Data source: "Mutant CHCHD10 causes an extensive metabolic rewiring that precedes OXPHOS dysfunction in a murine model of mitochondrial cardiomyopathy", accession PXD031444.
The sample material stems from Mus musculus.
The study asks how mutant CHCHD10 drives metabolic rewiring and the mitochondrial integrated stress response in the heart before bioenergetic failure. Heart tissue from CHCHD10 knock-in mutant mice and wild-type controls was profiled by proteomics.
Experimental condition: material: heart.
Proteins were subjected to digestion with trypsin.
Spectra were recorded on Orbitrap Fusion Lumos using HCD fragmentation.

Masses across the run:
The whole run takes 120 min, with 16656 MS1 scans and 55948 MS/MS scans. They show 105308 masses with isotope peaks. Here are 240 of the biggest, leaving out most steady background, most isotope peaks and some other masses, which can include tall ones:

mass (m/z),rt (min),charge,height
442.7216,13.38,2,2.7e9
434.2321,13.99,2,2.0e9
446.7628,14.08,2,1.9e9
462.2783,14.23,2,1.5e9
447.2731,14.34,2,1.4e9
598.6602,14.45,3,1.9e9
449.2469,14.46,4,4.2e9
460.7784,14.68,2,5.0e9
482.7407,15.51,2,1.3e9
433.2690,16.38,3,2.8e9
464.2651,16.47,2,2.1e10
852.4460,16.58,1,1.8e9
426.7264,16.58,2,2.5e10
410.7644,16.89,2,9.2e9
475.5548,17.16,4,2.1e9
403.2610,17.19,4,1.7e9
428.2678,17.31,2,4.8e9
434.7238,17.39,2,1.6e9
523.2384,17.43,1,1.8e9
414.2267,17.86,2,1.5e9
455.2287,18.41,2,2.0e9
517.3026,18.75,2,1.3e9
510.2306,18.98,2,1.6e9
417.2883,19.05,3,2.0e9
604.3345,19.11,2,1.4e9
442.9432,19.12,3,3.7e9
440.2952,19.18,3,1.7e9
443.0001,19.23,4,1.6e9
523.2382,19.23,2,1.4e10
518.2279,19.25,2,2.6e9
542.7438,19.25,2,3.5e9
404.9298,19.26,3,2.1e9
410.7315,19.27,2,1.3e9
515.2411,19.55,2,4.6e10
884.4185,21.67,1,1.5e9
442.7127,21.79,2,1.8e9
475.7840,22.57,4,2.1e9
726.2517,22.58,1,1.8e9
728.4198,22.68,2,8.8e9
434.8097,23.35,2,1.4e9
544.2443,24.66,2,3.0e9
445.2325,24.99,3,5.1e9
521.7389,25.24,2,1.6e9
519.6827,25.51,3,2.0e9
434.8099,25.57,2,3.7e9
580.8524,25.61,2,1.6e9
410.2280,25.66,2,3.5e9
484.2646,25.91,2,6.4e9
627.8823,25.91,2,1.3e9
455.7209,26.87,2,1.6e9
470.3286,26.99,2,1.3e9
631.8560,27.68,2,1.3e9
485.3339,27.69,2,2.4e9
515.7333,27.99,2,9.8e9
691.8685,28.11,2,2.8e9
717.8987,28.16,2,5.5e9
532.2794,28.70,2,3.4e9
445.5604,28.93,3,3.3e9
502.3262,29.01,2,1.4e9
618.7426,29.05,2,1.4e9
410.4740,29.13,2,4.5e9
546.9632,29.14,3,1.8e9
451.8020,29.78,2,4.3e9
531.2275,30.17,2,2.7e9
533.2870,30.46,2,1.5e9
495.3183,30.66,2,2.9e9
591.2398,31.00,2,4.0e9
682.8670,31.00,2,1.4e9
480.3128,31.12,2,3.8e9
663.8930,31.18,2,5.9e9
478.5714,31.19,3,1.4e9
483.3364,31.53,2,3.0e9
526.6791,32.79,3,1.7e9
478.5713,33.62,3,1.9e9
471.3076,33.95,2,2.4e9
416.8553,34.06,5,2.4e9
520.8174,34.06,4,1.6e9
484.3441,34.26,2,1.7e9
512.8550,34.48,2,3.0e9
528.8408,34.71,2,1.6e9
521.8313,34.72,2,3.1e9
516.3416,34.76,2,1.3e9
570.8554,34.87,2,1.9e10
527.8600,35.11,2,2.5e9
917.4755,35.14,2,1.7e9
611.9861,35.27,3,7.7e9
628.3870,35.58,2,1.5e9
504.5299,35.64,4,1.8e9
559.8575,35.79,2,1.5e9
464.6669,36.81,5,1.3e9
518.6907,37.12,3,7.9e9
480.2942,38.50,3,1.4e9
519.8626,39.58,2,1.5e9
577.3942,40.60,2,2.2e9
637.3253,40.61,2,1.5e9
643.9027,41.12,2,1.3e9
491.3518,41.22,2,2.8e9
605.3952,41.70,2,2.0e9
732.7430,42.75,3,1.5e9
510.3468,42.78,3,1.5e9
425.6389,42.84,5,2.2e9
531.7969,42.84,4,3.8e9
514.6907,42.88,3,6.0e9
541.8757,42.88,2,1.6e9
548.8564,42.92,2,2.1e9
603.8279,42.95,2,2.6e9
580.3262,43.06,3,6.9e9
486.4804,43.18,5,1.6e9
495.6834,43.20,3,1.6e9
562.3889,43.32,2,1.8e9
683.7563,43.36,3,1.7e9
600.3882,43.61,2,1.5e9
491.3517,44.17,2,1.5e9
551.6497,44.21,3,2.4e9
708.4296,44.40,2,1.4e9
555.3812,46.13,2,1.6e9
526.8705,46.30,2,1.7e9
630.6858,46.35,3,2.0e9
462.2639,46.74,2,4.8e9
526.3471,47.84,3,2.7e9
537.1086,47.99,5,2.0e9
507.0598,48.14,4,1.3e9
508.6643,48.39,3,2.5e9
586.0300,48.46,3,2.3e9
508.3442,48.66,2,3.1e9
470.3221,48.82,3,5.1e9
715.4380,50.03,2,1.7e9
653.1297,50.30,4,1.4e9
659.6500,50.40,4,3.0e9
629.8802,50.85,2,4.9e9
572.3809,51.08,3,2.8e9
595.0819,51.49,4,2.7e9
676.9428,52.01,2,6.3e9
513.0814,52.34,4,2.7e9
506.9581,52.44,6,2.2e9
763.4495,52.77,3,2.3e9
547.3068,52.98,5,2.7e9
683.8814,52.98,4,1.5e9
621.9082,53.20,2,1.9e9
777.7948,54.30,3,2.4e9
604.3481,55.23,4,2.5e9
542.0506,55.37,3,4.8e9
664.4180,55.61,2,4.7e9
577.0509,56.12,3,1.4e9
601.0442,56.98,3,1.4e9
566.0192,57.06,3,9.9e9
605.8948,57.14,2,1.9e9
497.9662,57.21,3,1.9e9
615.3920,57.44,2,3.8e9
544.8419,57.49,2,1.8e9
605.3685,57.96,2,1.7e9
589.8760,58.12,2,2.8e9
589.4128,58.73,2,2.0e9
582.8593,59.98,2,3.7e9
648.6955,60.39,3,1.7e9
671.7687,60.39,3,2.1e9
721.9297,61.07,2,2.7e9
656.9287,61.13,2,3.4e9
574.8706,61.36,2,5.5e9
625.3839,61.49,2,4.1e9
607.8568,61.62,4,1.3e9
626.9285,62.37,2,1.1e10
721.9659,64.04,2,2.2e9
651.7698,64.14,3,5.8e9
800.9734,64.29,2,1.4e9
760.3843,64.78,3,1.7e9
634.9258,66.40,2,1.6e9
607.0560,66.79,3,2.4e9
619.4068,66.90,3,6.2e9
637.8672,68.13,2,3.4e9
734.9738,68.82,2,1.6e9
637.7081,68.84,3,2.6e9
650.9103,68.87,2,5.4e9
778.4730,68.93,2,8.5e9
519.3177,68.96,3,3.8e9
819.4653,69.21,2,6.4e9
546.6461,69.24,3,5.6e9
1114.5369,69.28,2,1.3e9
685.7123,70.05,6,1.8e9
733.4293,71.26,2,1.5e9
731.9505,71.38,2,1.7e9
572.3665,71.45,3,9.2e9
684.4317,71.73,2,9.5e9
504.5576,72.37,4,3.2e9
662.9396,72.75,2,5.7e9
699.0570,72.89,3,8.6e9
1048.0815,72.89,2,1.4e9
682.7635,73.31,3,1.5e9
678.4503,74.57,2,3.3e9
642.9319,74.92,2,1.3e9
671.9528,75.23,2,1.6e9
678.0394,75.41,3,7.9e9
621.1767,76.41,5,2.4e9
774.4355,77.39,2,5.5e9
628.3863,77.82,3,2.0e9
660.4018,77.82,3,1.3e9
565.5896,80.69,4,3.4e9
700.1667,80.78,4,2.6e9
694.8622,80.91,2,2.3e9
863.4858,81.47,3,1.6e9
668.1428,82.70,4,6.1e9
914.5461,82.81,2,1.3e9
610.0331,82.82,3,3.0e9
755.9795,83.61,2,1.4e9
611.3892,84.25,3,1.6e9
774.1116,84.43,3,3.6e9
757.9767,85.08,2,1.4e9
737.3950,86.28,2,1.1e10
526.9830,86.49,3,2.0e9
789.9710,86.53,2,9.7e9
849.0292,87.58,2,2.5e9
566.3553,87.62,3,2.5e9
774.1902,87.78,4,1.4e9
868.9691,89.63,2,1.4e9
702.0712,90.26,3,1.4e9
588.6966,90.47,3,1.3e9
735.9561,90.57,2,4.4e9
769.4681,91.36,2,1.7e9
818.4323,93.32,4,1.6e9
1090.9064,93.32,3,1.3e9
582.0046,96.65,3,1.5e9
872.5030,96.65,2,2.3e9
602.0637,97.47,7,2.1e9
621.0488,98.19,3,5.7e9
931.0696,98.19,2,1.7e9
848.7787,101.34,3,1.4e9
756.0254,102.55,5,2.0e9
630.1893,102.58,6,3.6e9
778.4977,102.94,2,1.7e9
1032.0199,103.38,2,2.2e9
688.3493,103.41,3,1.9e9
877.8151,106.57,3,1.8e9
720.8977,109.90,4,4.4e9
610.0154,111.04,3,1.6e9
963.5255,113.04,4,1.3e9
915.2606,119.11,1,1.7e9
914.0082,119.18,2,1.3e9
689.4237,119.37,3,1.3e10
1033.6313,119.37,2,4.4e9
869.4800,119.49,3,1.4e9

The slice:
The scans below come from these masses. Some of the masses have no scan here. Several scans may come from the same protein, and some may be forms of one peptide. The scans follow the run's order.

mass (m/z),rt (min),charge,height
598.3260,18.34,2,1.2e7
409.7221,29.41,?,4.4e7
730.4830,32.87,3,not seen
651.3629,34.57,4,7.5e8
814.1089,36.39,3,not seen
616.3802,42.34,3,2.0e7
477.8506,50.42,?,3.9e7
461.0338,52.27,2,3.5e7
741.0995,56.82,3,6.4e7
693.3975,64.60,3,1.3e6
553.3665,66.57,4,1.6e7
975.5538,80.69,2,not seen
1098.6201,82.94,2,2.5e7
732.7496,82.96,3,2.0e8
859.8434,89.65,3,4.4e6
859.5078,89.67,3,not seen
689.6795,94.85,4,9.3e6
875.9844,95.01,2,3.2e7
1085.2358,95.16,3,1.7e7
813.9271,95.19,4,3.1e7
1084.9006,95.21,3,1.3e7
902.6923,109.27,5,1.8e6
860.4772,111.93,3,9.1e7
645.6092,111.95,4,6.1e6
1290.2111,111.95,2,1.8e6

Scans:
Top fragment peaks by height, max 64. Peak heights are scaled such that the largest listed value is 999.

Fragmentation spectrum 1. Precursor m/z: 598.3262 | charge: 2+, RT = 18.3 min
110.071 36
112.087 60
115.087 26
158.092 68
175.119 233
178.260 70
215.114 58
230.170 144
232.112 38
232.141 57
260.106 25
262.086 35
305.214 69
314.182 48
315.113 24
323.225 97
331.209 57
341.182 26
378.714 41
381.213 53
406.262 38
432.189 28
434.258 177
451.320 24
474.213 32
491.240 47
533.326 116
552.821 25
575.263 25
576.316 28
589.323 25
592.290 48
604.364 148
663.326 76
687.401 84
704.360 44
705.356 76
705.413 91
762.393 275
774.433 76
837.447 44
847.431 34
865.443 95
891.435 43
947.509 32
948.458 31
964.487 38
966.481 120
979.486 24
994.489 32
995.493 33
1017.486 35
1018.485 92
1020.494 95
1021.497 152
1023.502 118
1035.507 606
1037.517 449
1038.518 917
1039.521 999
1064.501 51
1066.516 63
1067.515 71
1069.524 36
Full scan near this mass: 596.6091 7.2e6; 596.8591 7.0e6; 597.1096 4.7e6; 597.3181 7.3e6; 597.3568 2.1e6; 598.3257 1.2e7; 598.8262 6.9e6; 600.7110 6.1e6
ID: [TMTpro]-EVATC[Carbamidomethyl]VGR (prob. 99%)
From: Cell surface glycoprotein MUC18 (Mcam, Q8R2Y2)
Explained peaks: [(112.087, "imm(R-NH3)"), (158.092, "y1-NH3"), (175.119, "y1"), (215.114, "y2-NH3"), (232.141, "y2"), (305.214, "cleaved tag"), (314.182, "y3-NH3"), (331.209, "y3"), (406.262, "a1"), (432.189, "int. VATC[Carbamidomethyl]"), (434.258, "b1"), (474.213, "y4-NH3"), (491.240, "y4"), (533.326, "b2"), (575.263, "y5-NH3"), (589.323, "parent-H2O++"), (592.290, "y5"), (604.364, "b3"), (663.326, "y6"), (687.401, "b4-H2O"), (705.413, "b4"), (762.393, "y7"), (837.447, "a5"), (847.431, "b5-H2O"), (865.443, "b5")]

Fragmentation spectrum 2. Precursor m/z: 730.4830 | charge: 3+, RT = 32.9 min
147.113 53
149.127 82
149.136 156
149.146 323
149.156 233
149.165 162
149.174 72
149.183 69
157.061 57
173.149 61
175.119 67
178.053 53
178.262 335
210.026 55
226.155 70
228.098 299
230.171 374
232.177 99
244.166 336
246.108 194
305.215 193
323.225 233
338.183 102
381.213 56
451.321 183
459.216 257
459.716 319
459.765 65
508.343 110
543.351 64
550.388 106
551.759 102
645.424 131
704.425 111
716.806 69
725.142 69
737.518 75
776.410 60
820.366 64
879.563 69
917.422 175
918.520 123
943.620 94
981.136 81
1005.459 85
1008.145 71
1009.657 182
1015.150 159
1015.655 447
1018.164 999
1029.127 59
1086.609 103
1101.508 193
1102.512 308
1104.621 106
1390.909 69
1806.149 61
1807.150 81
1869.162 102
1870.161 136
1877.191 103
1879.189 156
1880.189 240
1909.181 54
ID: no confident match

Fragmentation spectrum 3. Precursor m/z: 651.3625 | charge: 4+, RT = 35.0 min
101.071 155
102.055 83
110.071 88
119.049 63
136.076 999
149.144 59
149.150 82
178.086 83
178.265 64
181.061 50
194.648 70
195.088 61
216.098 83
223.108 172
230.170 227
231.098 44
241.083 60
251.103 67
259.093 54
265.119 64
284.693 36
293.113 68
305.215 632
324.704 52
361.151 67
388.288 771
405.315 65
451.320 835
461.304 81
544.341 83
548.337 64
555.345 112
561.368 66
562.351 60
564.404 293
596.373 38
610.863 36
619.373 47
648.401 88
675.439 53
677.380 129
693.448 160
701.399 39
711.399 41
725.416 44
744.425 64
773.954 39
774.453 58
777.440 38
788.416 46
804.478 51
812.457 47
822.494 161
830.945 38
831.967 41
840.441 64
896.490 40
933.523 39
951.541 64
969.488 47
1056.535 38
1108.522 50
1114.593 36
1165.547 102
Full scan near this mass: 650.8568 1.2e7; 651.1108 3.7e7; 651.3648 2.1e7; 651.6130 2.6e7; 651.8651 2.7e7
ID: YSEK[TMTpro]EDK[TMTpro]YEEEIK[TMTpro] (prob. 90%)
From: Tropomyosin alpha-4 chain (Tpm4, Q6IRU2)
Explained peaks: [(102.055, "imm(E)"), (136.076, "imm(Y)"), (223.108, "a2"), (251.103, "b2"), (305.215, "cleaved tag"), (451.320, "y1"), (564.404, "y2"), (675.439, "y3-H2O"), (677.380, "int. K[TMTpro]ED"), (693.448, "y3"), (711.399, "int. DK[TMTpro]Y"), (725.416, "int. K[TMTpro]YE"), (773.954, "y7++"), (774.453, "y7++ isotope"), (804.478, "y4-H2O"), (812.457, "b4"), (822.494, "y4"), (840.441, "int. EDK[TMTpro]Y"), (933.523, "y5-H2O"), (951.541, "y5"), (1056.535, "b6"), (1114.593, "y6")]

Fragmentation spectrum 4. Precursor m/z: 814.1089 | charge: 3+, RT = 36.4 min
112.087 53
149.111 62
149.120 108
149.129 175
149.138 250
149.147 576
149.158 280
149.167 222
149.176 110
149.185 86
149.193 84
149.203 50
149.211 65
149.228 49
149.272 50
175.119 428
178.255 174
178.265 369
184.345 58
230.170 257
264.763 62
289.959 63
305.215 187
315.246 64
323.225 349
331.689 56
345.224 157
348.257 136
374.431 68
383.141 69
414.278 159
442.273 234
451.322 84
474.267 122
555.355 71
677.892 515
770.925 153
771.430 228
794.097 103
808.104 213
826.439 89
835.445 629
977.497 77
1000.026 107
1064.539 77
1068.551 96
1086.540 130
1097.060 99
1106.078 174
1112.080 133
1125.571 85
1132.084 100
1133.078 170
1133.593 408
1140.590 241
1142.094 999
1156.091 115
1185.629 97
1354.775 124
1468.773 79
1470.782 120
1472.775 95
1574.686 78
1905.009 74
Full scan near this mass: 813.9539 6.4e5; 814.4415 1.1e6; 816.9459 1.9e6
ID: [TMTpro]-HITDEADRK[TMTpro]YEEVAR (prob. 99%)
From: Tropomyosin alpha-4 chain (Tpm4, Q6IRU2)
Explained peaks: [(112.087, "imm(R-NH3)"), (175.119, "y1"), (305.215, "cleaved tag"), (345.224, "y3"), (414.278, "a1"), (442.273, "b1"), (474.267, "y4"), (555.355, "b2"), (677.892, "y8++"), (770.925, "y10++"), (771.430, "b4"), (808.104, "parent-H2O+++"), (826.439, "y11-H2O++"), (835.445, "y11++"), (1000.026, "y14++"), (1086.540, "b7"), (1133.593, "b14++"), (1354.775, "y8")]

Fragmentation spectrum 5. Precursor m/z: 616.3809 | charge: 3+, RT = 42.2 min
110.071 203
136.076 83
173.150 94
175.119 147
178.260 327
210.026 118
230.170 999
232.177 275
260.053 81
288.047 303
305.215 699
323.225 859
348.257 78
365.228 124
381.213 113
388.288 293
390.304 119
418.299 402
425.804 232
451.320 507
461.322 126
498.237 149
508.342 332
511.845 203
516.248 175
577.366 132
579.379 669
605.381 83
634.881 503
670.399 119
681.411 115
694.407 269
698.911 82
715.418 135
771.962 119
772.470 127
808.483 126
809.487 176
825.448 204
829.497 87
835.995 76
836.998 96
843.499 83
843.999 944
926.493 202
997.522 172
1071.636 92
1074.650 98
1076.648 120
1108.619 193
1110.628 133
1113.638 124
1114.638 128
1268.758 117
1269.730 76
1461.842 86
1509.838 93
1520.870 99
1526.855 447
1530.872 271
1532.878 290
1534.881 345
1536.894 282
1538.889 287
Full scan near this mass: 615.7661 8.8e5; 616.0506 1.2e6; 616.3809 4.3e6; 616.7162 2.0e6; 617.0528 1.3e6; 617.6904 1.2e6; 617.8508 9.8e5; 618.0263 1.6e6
ID: [TMTpro]-LK[TMTpro]ATMDAGK[TMTpro] (prob. 99%)
From: Adenylate kinase 2, mitochondrial (Ak2, Q9WTP6)
Explained peaks: [(305.215, "cleaved tag"), (390.304, "a1"), (418.299, "b1"), (425.804, "b2++"), (451.320, "y1"), (461.322, "b3++"), (508.342, "y2"), (511.845, "b4++"), (577.366, "b5++"), (579.379, "y3"), (634.881, "b6++"), (670.399, "b7++"), (694.407, "y4"), (698.911, "b8++"), (715.418, "y8++"), (825.448, "y5"), (926.493, "y6"), (997.522, "y7"), (1268.758, "b6")]

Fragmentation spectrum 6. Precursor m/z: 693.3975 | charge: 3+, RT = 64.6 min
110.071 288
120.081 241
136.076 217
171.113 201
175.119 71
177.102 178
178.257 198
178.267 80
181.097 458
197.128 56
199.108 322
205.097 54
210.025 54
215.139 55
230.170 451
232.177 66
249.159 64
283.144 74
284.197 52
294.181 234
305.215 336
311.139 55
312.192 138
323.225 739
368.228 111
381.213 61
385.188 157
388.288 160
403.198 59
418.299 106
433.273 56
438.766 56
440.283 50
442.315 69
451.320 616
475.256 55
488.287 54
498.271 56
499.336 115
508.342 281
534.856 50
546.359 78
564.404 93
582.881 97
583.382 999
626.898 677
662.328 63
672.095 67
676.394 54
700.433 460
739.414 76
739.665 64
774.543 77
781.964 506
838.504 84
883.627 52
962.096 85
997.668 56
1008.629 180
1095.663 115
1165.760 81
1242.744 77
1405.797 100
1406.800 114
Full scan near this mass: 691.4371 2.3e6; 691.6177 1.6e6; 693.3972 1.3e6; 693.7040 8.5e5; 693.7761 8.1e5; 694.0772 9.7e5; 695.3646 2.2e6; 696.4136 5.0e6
ID: GFPTIYFSPANK[TMTpro]K[TMTpro] (prob. 90%)
From: Protein disulfide-isomerase A3 (Pdia3, P27773)
Explained peaks: [(120.081, "imm(F)"), (136.076, "imm(Y)"), (171.113, "int. PT-CO"), (177.102, "a2"), (181.097, "int. PT-H2O"), (197.128, "int. TI-H2O"), (199.108, "int. PT"), (205.097, "b2"), (215.139, "int. TI"), (283.144, "int. YF-CO"), (294.181, "int. PTI-H2O"), (305.215, "cleaved tag"), (311.139, "int. YF"), (312.192, "int. PTI"), (385.188, "b4-H2O"), (403.198, "b4"), (442.315, "y2++"), (451.320, "y1"), (475.256, "int. PTIY"), (498.271, "b5-H2O"), (499.336, "y3++"), (534.856, "y4++"), (583.382, "y5++"), (626.898, "y6++"), (700.433, "y7++"), (781.964, "y8++"), (838.504, "y9++"), (883.627, "y2"), (997.668, "y3"), (1165.760, "y5")]

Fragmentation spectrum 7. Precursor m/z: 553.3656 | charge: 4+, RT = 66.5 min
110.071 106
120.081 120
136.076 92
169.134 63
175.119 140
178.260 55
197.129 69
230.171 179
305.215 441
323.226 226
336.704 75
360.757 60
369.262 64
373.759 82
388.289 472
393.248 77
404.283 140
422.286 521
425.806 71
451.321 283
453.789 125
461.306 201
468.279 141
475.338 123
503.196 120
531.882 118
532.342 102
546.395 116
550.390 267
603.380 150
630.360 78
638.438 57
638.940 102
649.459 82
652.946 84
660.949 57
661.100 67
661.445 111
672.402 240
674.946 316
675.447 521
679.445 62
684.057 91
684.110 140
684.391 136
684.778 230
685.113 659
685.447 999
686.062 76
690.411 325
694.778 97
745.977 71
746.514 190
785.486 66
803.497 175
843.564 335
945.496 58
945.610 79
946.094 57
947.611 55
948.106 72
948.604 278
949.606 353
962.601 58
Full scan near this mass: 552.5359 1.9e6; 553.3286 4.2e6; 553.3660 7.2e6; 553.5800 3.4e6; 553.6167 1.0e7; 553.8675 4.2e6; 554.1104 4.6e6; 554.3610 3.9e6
ID: [TMTpro]-K[TMTpro]LVILEGELK[TMTpro]R (prob. 90%)
From: Tropomyosin alpha-4 chain (Tpm4, Q6IRU2)
Explained peaks: [(175.119, "y1"), (305.215, "cleaved tag"), (360.757, "y3++"), (369.262, "b1++"), (425.806, "b2++"), (453.789, "y5++"), (475.338, "b3++"), (531.882, "b4++"), (652.946, "b6++"), (679.445, "b10+++"), (745.977, "b8++")]

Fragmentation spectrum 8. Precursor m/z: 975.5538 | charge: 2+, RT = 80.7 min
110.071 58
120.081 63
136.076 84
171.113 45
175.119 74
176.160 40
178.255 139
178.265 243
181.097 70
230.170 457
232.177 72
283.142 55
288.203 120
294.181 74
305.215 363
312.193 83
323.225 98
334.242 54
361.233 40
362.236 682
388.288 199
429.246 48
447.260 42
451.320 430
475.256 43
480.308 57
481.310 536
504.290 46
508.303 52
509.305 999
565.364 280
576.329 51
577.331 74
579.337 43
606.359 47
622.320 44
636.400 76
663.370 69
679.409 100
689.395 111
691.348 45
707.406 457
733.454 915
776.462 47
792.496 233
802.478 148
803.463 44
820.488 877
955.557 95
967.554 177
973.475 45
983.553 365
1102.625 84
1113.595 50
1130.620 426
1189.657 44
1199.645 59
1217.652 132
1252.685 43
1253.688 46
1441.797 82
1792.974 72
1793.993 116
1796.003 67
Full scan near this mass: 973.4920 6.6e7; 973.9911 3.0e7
ID: [TMTpro]-GFPTIYFSPANK[TMTpro] (prob. 99%)
From: Protein disulfide-isomerase A3 (Pdia3, P27773)
Explained peaks: [(120.081, "imm(F)"), (136.076, "imm(Y)"), (283.142, "int. PAN"), (294.181, "int. PTI-H2O"), (305.215, "cleaved tag"), (312.193, "int. PTI"), (334.242, "a1"), (362.236, "b1"), (451.320, "y1"), (475.256, "int. PTIY"), (481.310, "a2"), (509.305, "b2"), (565.364, "y2"), (606.359, "b3"), (622.320, "int. PTIYF"), (636.400, "y3"), (679.409, "a4"), (689.395, "b4-H2O"), (707.406, "b4"), (733.454, "y4"), (792.496, "a5"), (802.478, "b5-H2O"), (803.463, "y5-NH3"), (820.488, "b5"), (955.557, "a6"), (967.554, "y6"), (983.553, "b6"), (1102.625, "a7"), (1113.595, "y7-NH3"), (1130.620, "b7"), (1189.657, "a8"), (1199.645, "b8-H2O"), (1217.652, "b8"), (1441.797, "y10")]

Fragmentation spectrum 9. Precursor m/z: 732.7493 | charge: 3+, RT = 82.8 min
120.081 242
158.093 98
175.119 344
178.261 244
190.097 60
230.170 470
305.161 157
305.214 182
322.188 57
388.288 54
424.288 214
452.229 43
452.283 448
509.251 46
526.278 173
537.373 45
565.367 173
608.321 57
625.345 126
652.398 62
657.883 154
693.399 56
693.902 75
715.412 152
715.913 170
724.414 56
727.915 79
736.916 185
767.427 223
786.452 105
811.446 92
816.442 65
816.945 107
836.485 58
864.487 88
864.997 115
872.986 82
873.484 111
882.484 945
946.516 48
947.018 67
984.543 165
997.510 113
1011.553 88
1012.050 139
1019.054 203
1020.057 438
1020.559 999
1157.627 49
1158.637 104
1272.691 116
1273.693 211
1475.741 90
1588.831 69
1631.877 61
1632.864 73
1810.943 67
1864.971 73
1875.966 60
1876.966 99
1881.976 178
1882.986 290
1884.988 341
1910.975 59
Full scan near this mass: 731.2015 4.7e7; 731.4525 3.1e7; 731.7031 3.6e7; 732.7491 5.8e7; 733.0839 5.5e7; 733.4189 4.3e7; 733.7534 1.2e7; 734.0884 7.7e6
ID: [TMTpro]-FISDK[TMTpro]DASVVGFFR (prob. 99%)
From: Protein disulfide-isomerase A3 (Pdia3, P27773)
Explained peaks: [(120.081, "imm(F)"), (158.093, "y1-NH3"), (175.119, "y1"), (305.161, "y2-NH3"), (305.214, "cleaved tag"), (322.188, "y2"), (424.288, "a1"), (452.229, "y3-NH3"), (452.283, "b1"), (509.251, "y4-NH3"), (526.278, "y4"), (537.373, "a2"), (565.367, "b2"), (608.321, "y5-NH3"), (625.345, "y5"), (652.398, "b3"), (657.883, "b6++"), (693.399, "b7++"), (693.902, "b7++ isotope"), (715.412, "y10++"), (715.913, "y10++ isotope"), (724.414, "y6"), (727.915, "b8-H2O++"), (736.916, "b8++"), (767.427, "b4"), (786.452, "b9++"), (811.446, "y7"), (816.442, "y12++"), (816.945, "y12++ isotope"), (864.487, "b11++"), (864.997, "b11++ isotope"), (872.986, "y13++"), (873.484, "y13++ isotope"), (882.484, "y8"), (997.510, "y9"), (1631.877, "y12")]

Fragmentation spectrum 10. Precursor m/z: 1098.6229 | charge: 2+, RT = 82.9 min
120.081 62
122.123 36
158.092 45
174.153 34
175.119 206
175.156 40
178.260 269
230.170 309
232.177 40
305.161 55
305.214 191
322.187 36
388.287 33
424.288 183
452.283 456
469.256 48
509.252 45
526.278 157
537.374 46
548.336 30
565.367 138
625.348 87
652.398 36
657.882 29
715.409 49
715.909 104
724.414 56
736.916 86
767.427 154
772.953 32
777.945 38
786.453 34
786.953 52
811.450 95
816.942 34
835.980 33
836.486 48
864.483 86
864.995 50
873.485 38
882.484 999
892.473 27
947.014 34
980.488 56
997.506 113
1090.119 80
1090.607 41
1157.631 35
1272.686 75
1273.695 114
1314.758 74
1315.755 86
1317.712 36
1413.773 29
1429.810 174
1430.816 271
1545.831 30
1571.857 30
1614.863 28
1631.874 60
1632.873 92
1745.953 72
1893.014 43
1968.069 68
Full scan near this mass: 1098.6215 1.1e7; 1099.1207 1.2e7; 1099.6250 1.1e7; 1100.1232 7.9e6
Same neutral mass as scan 9, at another charge and at about the same time. Shared peaks include that scan's y4, y5, y6, y7, y8, y9, y10++ and y12.
ID: [TMTpro]-FISDK[TMTpro]DASVVGFFR (prob. 99%)
From: Protein disulfide-isomerase A3 (Pdia3, P27773)
Explained peaks: [(120.081, "imm(F)"), (158.092, "y1-NH3"), (175.119, "y1"), (305.161, "y2-NH3"), (305.214, "cleaved tag"), (322.187, "y2"), (424.288, "a1"), (452.283, "b1"), (469.256, "y3"), (509.252, "y4-NH3"), (526.278, "y4"), (537.374, "a2"), (548.336, "int. DK[TMTpro]"), (565.367, "b2"), (625.348, "y5"), (652.398, "b3"), (715.409, "y10++"), (724.414, "y6"), (736.916, "b8++"), (767.427, "b4"), (786.453, "b9++"), (786.953, "b9++ isotope"), (811.450, "y7"), (835.980, "b10++"), (836.486, "b10++ isotope"), (882.484, "y8"), (980.488, "y9-NH3"), (997.506, "y9"), (1314.758, "b6"), (1315.755, "b6 isotope"), (1429.810, "y10"), (1430.816, "y10 isotope"), (1631.874, "y12"), (1632.873, "y12 isotope")]

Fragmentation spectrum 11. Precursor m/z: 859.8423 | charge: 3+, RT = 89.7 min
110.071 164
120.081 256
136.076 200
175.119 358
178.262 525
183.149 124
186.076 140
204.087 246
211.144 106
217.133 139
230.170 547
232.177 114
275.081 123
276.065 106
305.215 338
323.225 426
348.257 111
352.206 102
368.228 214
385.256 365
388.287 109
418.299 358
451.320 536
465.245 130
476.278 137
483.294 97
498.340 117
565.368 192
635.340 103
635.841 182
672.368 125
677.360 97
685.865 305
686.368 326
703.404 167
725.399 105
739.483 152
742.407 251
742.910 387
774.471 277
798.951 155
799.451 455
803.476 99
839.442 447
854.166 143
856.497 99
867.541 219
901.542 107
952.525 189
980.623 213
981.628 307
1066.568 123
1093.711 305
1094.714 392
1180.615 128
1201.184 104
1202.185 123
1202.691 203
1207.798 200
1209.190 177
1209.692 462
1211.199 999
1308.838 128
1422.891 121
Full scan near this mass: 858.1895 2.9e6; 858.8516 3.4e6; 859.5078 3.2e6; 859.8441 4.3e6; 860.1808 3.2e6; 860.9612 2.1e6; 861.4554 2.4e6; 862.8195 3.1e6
ID: [TMTpro]-C[Carbamidomethyl]K[TMTpro]EENTIILQQLLPLR at M+1 (prob. 90%)
From: Neurolysin, mitochondrial (Nln, Q91YP2)
Explained peaks: [(175.119, "y1"), (305.215, "cleaved tag"), (368.228, "y3-NH3"), (385.256, "y3"), (465.245, "b1"), (483.294, "int. ILQQ"), (498.340, "y4"), (635.340, "b5++"), (635.841, "b5++ isotope"), (685.865, "b6++"), (686.368, "b6++ isotope"), (739.483, "y6"), (742.407, "b7++"), (742.910, "b7++ isotope"), (798.951, "b8++"), (799.451, "b8++ isotope"), (867.541, "y7"), (980.623, "y8"), (981.628, "y8 isotope"), (1093.711, "y9"), (1094.714, "y9 isotope")]

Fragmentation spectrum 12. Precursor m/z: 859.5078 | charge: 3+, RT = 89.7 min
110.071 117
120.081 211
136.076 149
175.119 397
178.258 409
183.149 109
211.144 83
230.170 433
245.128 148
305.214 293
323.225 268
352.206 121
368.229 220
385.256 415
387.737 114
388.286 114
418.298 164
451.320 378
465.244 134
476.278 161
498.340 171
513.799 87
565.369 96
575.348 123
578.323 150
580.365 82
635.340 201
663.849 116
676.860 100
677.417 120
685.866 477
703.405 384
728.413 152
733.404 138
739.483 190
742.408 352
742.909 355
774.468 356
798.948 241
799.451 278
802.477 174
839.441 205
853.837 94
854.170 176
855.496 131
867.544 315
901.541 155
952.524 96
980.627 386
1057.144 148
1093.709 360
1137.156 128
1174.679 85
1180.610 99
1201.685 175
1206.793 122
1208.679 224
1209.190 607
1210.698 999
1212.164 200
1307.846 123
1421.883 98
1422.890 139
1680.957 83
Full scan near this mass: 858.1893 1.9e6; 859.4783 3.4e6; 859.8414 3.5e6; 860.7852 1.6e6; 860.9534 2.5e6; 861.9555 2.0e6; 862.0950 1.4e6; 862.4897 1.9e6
ID: [TMTpro]-C[Carbamidomethyl]K[TMTpro]EENTIILQQLLPLR (prob. 99%)
From: Neurolysin, mitochondrial (Nln, Q91YP2)
Explained peaks: [(175.119, "y1"), (305.214, "cleaved tag"), (368.229, "y3-NH3"), (385.256, "y3"), (465.244, "b1"), (498.340, "y4"), (513.799, "b3++"), (578.323, "b4++"), (635.340, "b5++"), (676.860, "b6-H2O++"), (685.866, "b6++"), (733.404, "b7-H2O++"), (739.483, "y6"), (742.408, "b7++"), (742.909, "b7++ isotope"), (798.948, "b8++"), (799.451, "b8++ isotope"), (853.837, "parent-NH3+++"), (854.170, "parent-NH3+++ isotope"), (855.496, "b9++"), (867.544, "y7"), (980.627, "y8"), (1093.709, "y9"), (1206.793, "y10"), (1307.846, "y11"), (1421.883, "y12"), (1422.890, "y12 isotope")]

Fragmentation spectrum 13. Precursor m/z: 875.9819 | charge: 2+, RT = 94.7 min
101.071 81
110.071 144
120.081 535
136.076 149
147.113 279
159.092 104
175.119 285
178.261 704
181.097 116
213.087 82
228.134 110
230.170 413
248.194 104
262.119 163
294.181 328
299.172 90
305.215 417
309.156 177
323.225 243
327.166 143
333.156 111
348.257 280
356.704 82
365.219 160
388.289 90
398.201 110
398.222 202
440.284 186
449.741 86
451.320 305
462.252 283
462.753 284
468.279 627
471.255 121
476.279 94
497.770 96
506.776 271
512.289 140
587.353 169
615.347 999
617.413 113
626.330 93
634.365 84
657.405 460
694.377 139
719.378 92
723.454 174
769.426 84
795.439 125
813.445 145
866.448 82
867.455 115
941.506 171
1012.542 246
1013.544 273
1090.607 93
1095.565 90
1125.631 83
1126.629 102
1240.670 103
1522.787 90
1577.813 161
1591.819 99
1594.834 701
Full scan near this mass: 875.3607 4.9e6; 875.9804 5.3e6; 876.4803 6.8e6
ID: [TMTpro]-GNWGFLDQVAALR (prob. 90%)
From: Carboxylic ester hydrolase (Ces2g, E9PV38)
Explained peaks: [(101.071, "imm(Q)"), (120.081, "imm(F)"), (159.092, "imm(W)"), (175.119, "y1"), (305.215, "cleaved tag"), (476.279, "b2"), (634.365, "a3"), (657.405, "y6"), (719.378, "b4"), (866.448, "b5")]

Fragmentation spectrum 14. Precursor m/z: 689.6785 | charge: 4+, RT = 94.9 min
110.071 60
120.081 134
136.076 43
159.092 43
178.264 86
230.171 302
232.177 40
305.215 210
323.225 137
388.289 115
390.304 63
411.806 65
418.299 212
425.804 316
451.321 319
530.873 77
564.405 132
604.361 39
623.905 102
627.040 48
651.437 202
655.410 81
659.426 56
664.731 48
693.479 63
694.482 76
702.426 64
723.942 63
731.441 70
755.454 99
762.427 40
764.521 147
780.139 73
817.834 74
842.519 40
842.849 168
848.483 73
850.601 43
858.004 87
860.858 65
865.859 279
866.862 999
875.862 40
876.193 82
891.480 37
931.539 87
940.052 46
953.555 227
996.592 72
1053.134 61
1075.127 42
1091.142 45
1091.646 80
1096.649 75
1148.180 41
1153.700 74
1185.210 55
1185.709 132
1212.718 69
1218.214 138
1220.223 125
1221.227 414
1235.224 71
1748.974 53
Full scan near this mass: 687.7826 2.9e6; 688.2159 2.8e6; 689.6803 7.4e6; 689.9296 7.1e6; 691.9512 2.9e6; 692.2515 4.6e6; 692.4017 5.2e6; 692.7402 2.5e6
ID: [TMTpro]-LK[TMTpro]PLGEAEREFILSLK[TMTpro] (prob. 99%)
From: Neurolysin, mitochondrial (Nln, Q91YP2)
Explained peaks: [(120.081, "imm(F)"), (305.215, "cleaved tag"), (390.304, "a1"), (418.299, "b1"), (425.804, "b2++"), (451.321, "y1"), (530.873, "b4++"), (564.405, "y2"), (623.905, "b6++"), (627.040, "b11+++"), (651.437, "y3"), (655.410, "y8++"), (659.426, "b7++"), (664.731, "b12+++"), (702.426, "b13+++"), (723.942, "b8++"), (731.441, "b14+++"), (755.454, "y10++"), (764.521, "y4"), (780.139, "y15+++"), (848.483, "y12++"), (850.601, "b2"), (858.004, "b10-NH3++"), (931.539, "b11-NH3++"), (940.052, "b11++"), (953.555, "y14++"), (996.592, "b12++"), (1053.134, "b13++"), (1096.649, "b14++")]

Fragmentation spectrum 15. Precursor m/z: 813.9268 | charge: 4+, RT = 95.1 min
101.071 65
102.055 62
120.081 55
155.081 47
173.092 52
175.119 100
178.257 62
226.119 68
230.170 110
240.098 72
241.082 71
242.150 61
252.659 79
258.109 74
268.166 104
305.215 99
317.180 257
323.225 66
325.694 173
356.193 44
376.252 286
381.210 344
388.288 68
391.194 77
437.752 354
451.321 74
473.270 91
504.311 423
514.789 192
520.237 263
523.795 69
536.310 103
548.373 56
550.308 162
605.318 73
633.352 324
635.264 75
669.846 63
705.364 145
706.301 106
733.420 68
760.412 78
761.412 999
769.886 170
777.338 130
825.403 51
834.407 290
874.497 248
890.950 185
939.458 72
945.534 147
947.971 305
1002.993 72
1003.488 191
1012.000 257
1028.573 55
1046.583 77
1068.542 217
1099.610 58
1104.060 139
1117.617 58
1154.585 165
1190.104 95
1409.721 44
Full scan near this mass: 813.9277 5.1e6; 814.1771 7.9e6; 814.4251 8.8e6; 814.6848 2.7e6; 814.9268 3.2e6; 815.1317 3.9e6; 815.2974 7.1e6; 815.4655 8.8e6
ID: [TMTpro]-AQEQLATALQNLEEAEK[TMTpro]AADESER (prob. 99%)
From: Tropomyosin alpha-4 chain (Tpm4, Q6IRU2)
Explained peaks: [(101.071, "imm(Q)"), (102.055, "imm(E)"), (155.081, "int. AT-H2O"), (173.092, "int. AT"), (175.119, "y1"), (240.098, "int. QE-H2O"), (242.150, "int. QL"), (258.109, "int. QE"), (305.215, "cleaved tag"), (356.193, "int. LQN"), (376.252, "b1"), (391.194, "y3"), (504.311, "b2"), (520.237, "y4"), (605.318, "y8++"), (633.352, "b3"), (635.264, "y5"), (669.846, "y9++"), (705.364, "y10++"), (706.301, "y6"), (733.420, "a4"), (761.412, "b4"), (769.886, "y11++"), (777.338, "y7"), (825.403, "y12-H2O++"), (834.407, "y12++"), (874.497, "b5"), (890.950, "y13++"), (939.458, "y14-NH3++"), (945.534, "b6"), (947.971, "y14++"), (1002.993, "y15-H2O++"), (1003.488, "y15-NH3++"), (1012.000, "y15++"), (1028.573, "b7-H2O"), (1046.583, "b7"), (1068.542, "y16++"), (1099.610, "b8-H2O"), (1104.060, "y17++"), (1117.617, "b8"), (1154.585, "y18++"), (1190.104, "y19++"), (1409.721, "y10")]

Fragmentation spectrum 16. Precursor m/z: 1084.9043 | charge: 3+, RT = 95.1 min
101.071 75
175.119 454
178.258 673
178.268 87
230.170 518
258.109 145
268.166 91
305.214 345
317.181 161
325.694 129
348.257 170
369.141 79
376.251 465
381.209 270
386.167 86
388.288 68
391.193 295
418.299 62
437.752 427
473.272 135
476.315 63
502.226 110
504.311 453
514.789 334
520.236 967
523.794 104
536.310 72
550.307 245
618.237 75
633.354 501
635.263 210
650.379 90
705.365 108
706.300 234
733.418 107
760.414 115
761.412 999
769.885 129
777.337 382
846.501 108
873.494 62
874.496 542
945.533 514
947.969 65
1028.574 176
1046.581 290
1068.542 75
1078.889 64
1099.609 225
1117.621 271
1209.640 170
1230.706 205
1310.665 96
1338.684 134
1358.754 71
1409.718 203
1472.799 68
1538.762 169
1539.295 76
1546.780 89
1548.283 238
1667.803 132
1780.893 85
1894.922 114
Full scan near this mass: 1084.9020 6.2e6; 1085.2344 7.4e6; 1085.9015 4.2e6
The same neutral mass as scan 15, in a different charge state and at about the same time. The peaks in common include that scan's y5, y6, y7, y10, y10++, y11++, y14++ and y16++.
ID: [TMTpro]-AQEQLATALQNLEEAEK[TMTpro]AADESER (prob. 99%)
From: Tropomyosin alpha-4 chain (Tpm4, Q6IRU2)
Explained peaks: [(101.071, "imm(Q)"), (175.119, "y1"), (258.109, "int. QE"), (305.214, "cleaved tag"), (348.257, "a1"), (376.251, "b1"), (386.167, "int. QEQ"), (391.193, "y3"), (476.315, "a2"), (502.226, "y4-H2O"), (504.311, "b2"), (520.236, "y4"), (618.237, "y5-NH3"), (633.354, "b3"), (635.263, "y5"), (705.365, "y10++"), (706.300, "y6"), (733.418, "a4"), (761.412, "b4"), (769.885, "y11++"), (777.337, "y7"), (846.501, "a5"), (874.496, "b5"), (945.533, "b6"), (947.969, "y14++"), (1028.574, "b7-H2O"), (1046.581, "b7"), (1068.542, "y16++"), (1078.889, "parent-H2O+++"), (1099.609, "b8-H2O"), (1117.621, "b8"), (1209.640, "y8"), (1230.706, "b9"), (1310.665, "y21++"), (1338.684, "y9"), (1358.754, "b10"), (1409.718, "y10"), (1472.799, "b11"), (1538.762, "y11"), (1667.803, "y12"), (1780.893, "y13"), (1894.922, "y14")]

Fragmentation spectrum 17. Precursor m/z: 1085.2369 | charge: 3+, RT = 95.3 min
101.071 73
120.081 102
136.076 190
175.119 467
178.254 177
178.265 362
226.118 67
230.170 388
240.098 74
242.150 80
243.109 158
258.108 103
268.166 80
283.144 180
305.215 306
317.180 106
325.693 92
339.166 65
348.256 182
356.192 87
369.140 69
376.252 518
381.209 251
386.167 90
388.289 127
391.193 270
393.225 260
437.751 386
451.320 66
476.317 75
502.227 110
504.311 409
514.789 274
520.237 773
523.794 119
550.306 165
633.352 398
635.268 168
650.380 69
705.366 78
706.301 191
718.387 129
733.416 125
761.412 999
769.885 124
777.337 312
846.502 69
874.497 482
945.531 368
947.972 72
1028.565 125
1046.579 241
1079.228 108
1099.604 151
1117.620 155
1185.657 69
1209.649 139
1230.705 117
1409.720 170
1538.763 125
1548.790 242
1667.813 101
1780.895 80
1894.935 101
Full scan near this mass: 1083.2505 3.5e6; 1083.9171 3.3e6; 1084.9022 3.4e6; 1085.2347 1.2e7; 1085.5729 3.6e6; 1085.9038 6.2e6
ID: [TMTpro]-AQEQLATALQNLEEAEK[TMTpro]AADESER at M+1 (prob. 98%)
From: Tropomyosin alpha-4 chain (Tpm4, Q6IRU2)
Explained peaks: [(101.071, "imm(Q)"), (175.119, "y1"), (240.098, "int. QE-H2O"), (242.150, "int. QL"), (243.109, "int. QN"), (258.108, "int. QE"), (305.215, "cleaved tag"), (348.256, "a1"), (356.192, "int. LQN"), (376.252, "b1"), (386.167, "int. QEQ"), (391.193, "y3"), (476.317, "a2"), (502.227, "y4-H2O"), (504.311, "b2"), (520.237, "y4"), (633.352, "b3"), (635.268, "y5"), (705.366, "y10++"), (706.301, "y6"), (733.416, "a4"), (761.412, "b4"), (769.885, "y11++"), (777.337, "y7"), (846.502, "a5"), (874.497, "b5"), (945.531, "b6"), (947.972, "y14++"), (1028.565, "b7-H2O"), (1046.579, "b7"), (1079.228, "parent-NH3+++"), (1099.604, "b8-H2O"), (1117.620, "b8"), (1209.649, "y8"), (1230.705, "b9"), (1409.720, "y10"), (1538.763, "y11"), (1667.813, "y12"), (1780.895, "y13"), (1894.935, "y14")]

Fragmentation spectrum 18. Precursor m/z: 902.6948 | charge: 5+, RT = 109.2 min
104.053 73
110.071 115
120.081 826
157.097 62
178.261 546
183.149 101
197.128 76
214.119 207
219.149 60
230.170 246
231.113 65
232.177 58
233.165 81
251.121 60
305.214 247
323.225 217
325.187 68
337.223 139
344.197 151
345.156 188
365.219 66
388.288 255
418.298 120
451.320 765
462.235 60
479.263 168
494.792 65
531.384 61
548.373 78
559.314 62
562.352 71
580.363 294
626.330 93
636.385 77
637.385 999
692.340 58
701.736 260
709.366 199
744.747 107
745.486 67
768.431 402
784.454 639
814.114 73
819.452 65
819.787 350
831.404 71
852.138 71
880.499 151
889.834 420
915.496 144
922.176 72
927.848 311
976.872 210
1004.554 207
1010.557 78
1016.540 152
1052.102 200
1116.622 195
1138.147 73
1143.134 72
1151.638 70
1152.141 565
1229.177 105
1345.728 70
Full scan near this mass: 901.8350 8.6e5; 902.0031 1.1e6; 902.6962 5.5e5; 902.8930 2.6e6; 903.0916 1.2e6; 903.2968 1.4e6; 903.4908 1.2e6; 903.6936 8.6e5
ID: unidentified

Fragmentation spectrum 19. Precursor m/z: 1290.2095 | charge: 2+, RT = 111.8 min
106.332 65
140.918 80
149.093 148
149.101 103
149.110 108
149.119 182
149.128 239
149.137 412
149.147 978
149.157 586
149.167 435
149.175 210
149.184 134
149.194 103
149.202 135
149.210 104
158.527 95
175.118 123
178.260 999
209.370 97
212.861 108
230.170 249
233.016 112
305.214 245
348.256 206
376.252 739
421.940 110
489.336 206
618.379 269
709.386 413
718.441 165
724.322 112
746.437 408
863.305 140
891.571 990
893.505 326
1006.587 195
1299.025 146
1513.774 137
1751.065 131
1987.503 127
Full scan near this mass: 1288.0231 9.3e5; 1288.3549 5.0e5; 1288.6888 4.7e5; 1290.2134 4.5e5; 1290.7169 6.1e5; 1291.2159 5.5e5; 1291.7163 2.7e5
ID: [TMTpro]-ALEQFLQEYFDGNLK[TMTpro]R (prob. 99%)
From: Protein disulfide-isomerase A3 (Pdia3, P27773)
Explained peaks: [(175.118, "y1"), (305.214, "cleaved tag"), (348.256, "a1"), (376.252, "b1"), (489.336, "b2"), (618.379, "b3"), (718.441, "a4"), (746.437, "b4"), (891.571, "y5"), (893.505, "b5"), (1006.587, "b6")]

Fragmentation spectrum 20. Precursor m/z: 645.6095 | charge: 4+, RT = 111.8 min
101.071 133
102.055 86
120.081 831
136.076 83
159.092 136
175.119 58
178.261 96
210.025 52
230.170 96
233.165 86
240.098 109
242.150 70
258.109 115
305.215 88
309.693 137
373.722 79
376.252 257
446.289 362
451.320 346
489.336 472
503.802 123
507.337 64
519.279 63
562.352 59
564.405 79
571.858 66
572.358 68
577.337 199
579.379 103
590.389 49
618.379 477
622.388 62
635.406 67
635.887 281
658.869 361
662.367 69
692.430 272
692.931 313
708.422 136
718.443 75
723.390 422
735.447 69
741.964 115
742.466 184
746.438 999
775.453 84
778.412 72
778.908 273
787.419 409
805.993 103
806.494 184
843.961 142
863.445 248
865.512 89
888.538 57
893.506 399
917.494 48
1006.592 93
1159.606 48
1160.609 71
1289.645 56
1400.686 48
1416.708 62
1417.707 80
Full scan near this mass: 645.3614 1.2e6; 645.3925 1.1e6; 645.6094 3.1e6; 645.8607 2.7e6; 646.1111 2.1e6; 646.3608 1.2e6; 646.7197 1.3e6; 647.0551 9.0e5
Same neutral mass as scan 19, at another charge and at about the same time. Recurring here: that scan's b1, b2, b3, b4, b5, b6 and y1.
ID: [TMTpro]-ALEQFLQEYFDGNLK[TMTpro]R (prob. 99%)
From: Protein disulfide-isomerase A3 (Pdia3, P27773)
Explained peaks: [(101.071, "imm(Q)"), (102.055, "imm(E)"), (120.081, "imm(F)"), (136.076, "imm(Y)"), (175.119, "y1"), (240.098, "int. EQ-H2O"), (242.150, "int. LQ"), (258.109, "int. EQ"), (305.215, "cleaved tag"), (376.252, "b1"), (446.289, "y5++"), (489.336, "b2"), (503.802, "y6++"), (577.337, "y7++"), (590.389, "a3"), (618.379, "b3"), (658.869, "y8++"), (718.443, "a4"), (723.390, "y9++"), (746.438, "b4"), (778.412, "y10-H2O++"), (778.908, "y10-NH3++"), (787.419, "y10++"), (843.961, "y11++"), (865.512, "a5"), (893.506, "b5"), (917.494, "y12++"), (1006.592, "b6")]

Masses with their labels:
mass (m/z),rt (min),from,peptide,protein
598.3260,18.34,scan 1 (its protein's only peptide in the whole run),[TMTpro]-EVATC[Carbamidomethyl]VGR,Mcam (rests on one peptide)
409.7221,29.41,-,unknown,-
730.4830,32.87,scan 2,unknown,-
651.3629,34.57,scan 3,YSEK[TMTpro]EDK[TMTpro]YEEEIK[TMTpro],Tpm4
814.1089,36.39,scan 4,[TMTpro]-HITDEADRK[TMTpro]YEEVAR,Tpm4
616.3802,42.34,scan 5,[TMTpro]-LK[TMTpro]ATMDAGK[TMTpro],Ak2
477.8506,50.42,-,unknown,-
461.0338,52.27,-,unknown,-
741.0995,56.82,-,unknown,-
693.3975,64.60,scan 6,GFPTIYFSPANK[TMTpro]K[TMTpro],Pdia3
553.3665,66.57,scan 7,[TMTpro]-K[TMTpro]LVILEGELK[TMTpro]R,Tpm4
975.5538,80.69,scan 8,[TMTpro]-GFPTIYFSPANK[TMTpro],Pdia3
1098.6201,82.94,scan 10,[TMTpro]-FISDK[TMTpro]DASVVGFFR,Pdia3
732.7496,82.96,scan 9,[TMTpro]-FISDK[TMTpro]DASVVGFFR,Pdia3
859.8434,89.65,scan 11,[TMTpro]-C[Carbamidomethyl]K[TMTpro]EENTIILQQLLPLR at M+1,Nln
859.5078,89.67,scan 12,[TMTpro]-C[Carbamidomethyl]K[TMTpro]EENTIILQQLLPLR,Nln
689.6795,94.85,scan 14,[TMTpro]-LK[TMTpro]PLGEAEREFILSLK[TMTpro],Nln
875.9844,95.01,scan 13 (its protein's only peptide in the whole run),[TMTpro]-GNWGFLDQVAALR,Ces2g (rests on one peptide)
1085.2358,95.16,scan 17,[TMTpro]-AQEQLATALQNLEEAEK[TMTpro]AADESER at M+1,Tpm4
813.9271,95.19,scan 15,[TMTpro]-AQEQLATALQNLEEAEK[TMTpro]AADESER,Tpm4
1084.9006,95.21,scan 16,[TMTpro]-AQEQLATALQNLEEAEK[TMTpro]AADESER,Tpm4
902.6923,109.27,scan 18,unknown,-
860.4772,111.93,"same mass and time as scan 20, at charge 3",[TMTpro]-ALEQFLQEYFDGNLK[TMTpro]R,Pdia3
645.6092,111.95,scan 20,[TMTpro]-ALEQFLQEYFDGNLK[TMTpro]R,Pdia3
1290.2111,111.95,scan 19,[TMTpro]-ALEQFLQEYFDGNLK[TMTpro]R,Pdia3

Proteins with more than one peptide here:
- Scans 3, 4, 7, 15, 16 and 17: 4 peptides of Tropomyosin alpha-4 chain (Tpm4, Q6IRU2). These scans cover residues 66-89, 117-142 and 178-190 of its 248 residues.
- Scans 6, 8, 9, 10, 19 and 20: 4 peptides of Protein disulfide-isomerase A3 (Pdia3, P27773). These scans cover residues 148-161, 348-363 and 449-461 of its 505 residues.
- Scans 11, 12 and 14: 2 peptides of Neurolysin, mitochondrial (Nln, Q91YP2). These scans cover residues 272-287 and 326-341 of its 704 residues.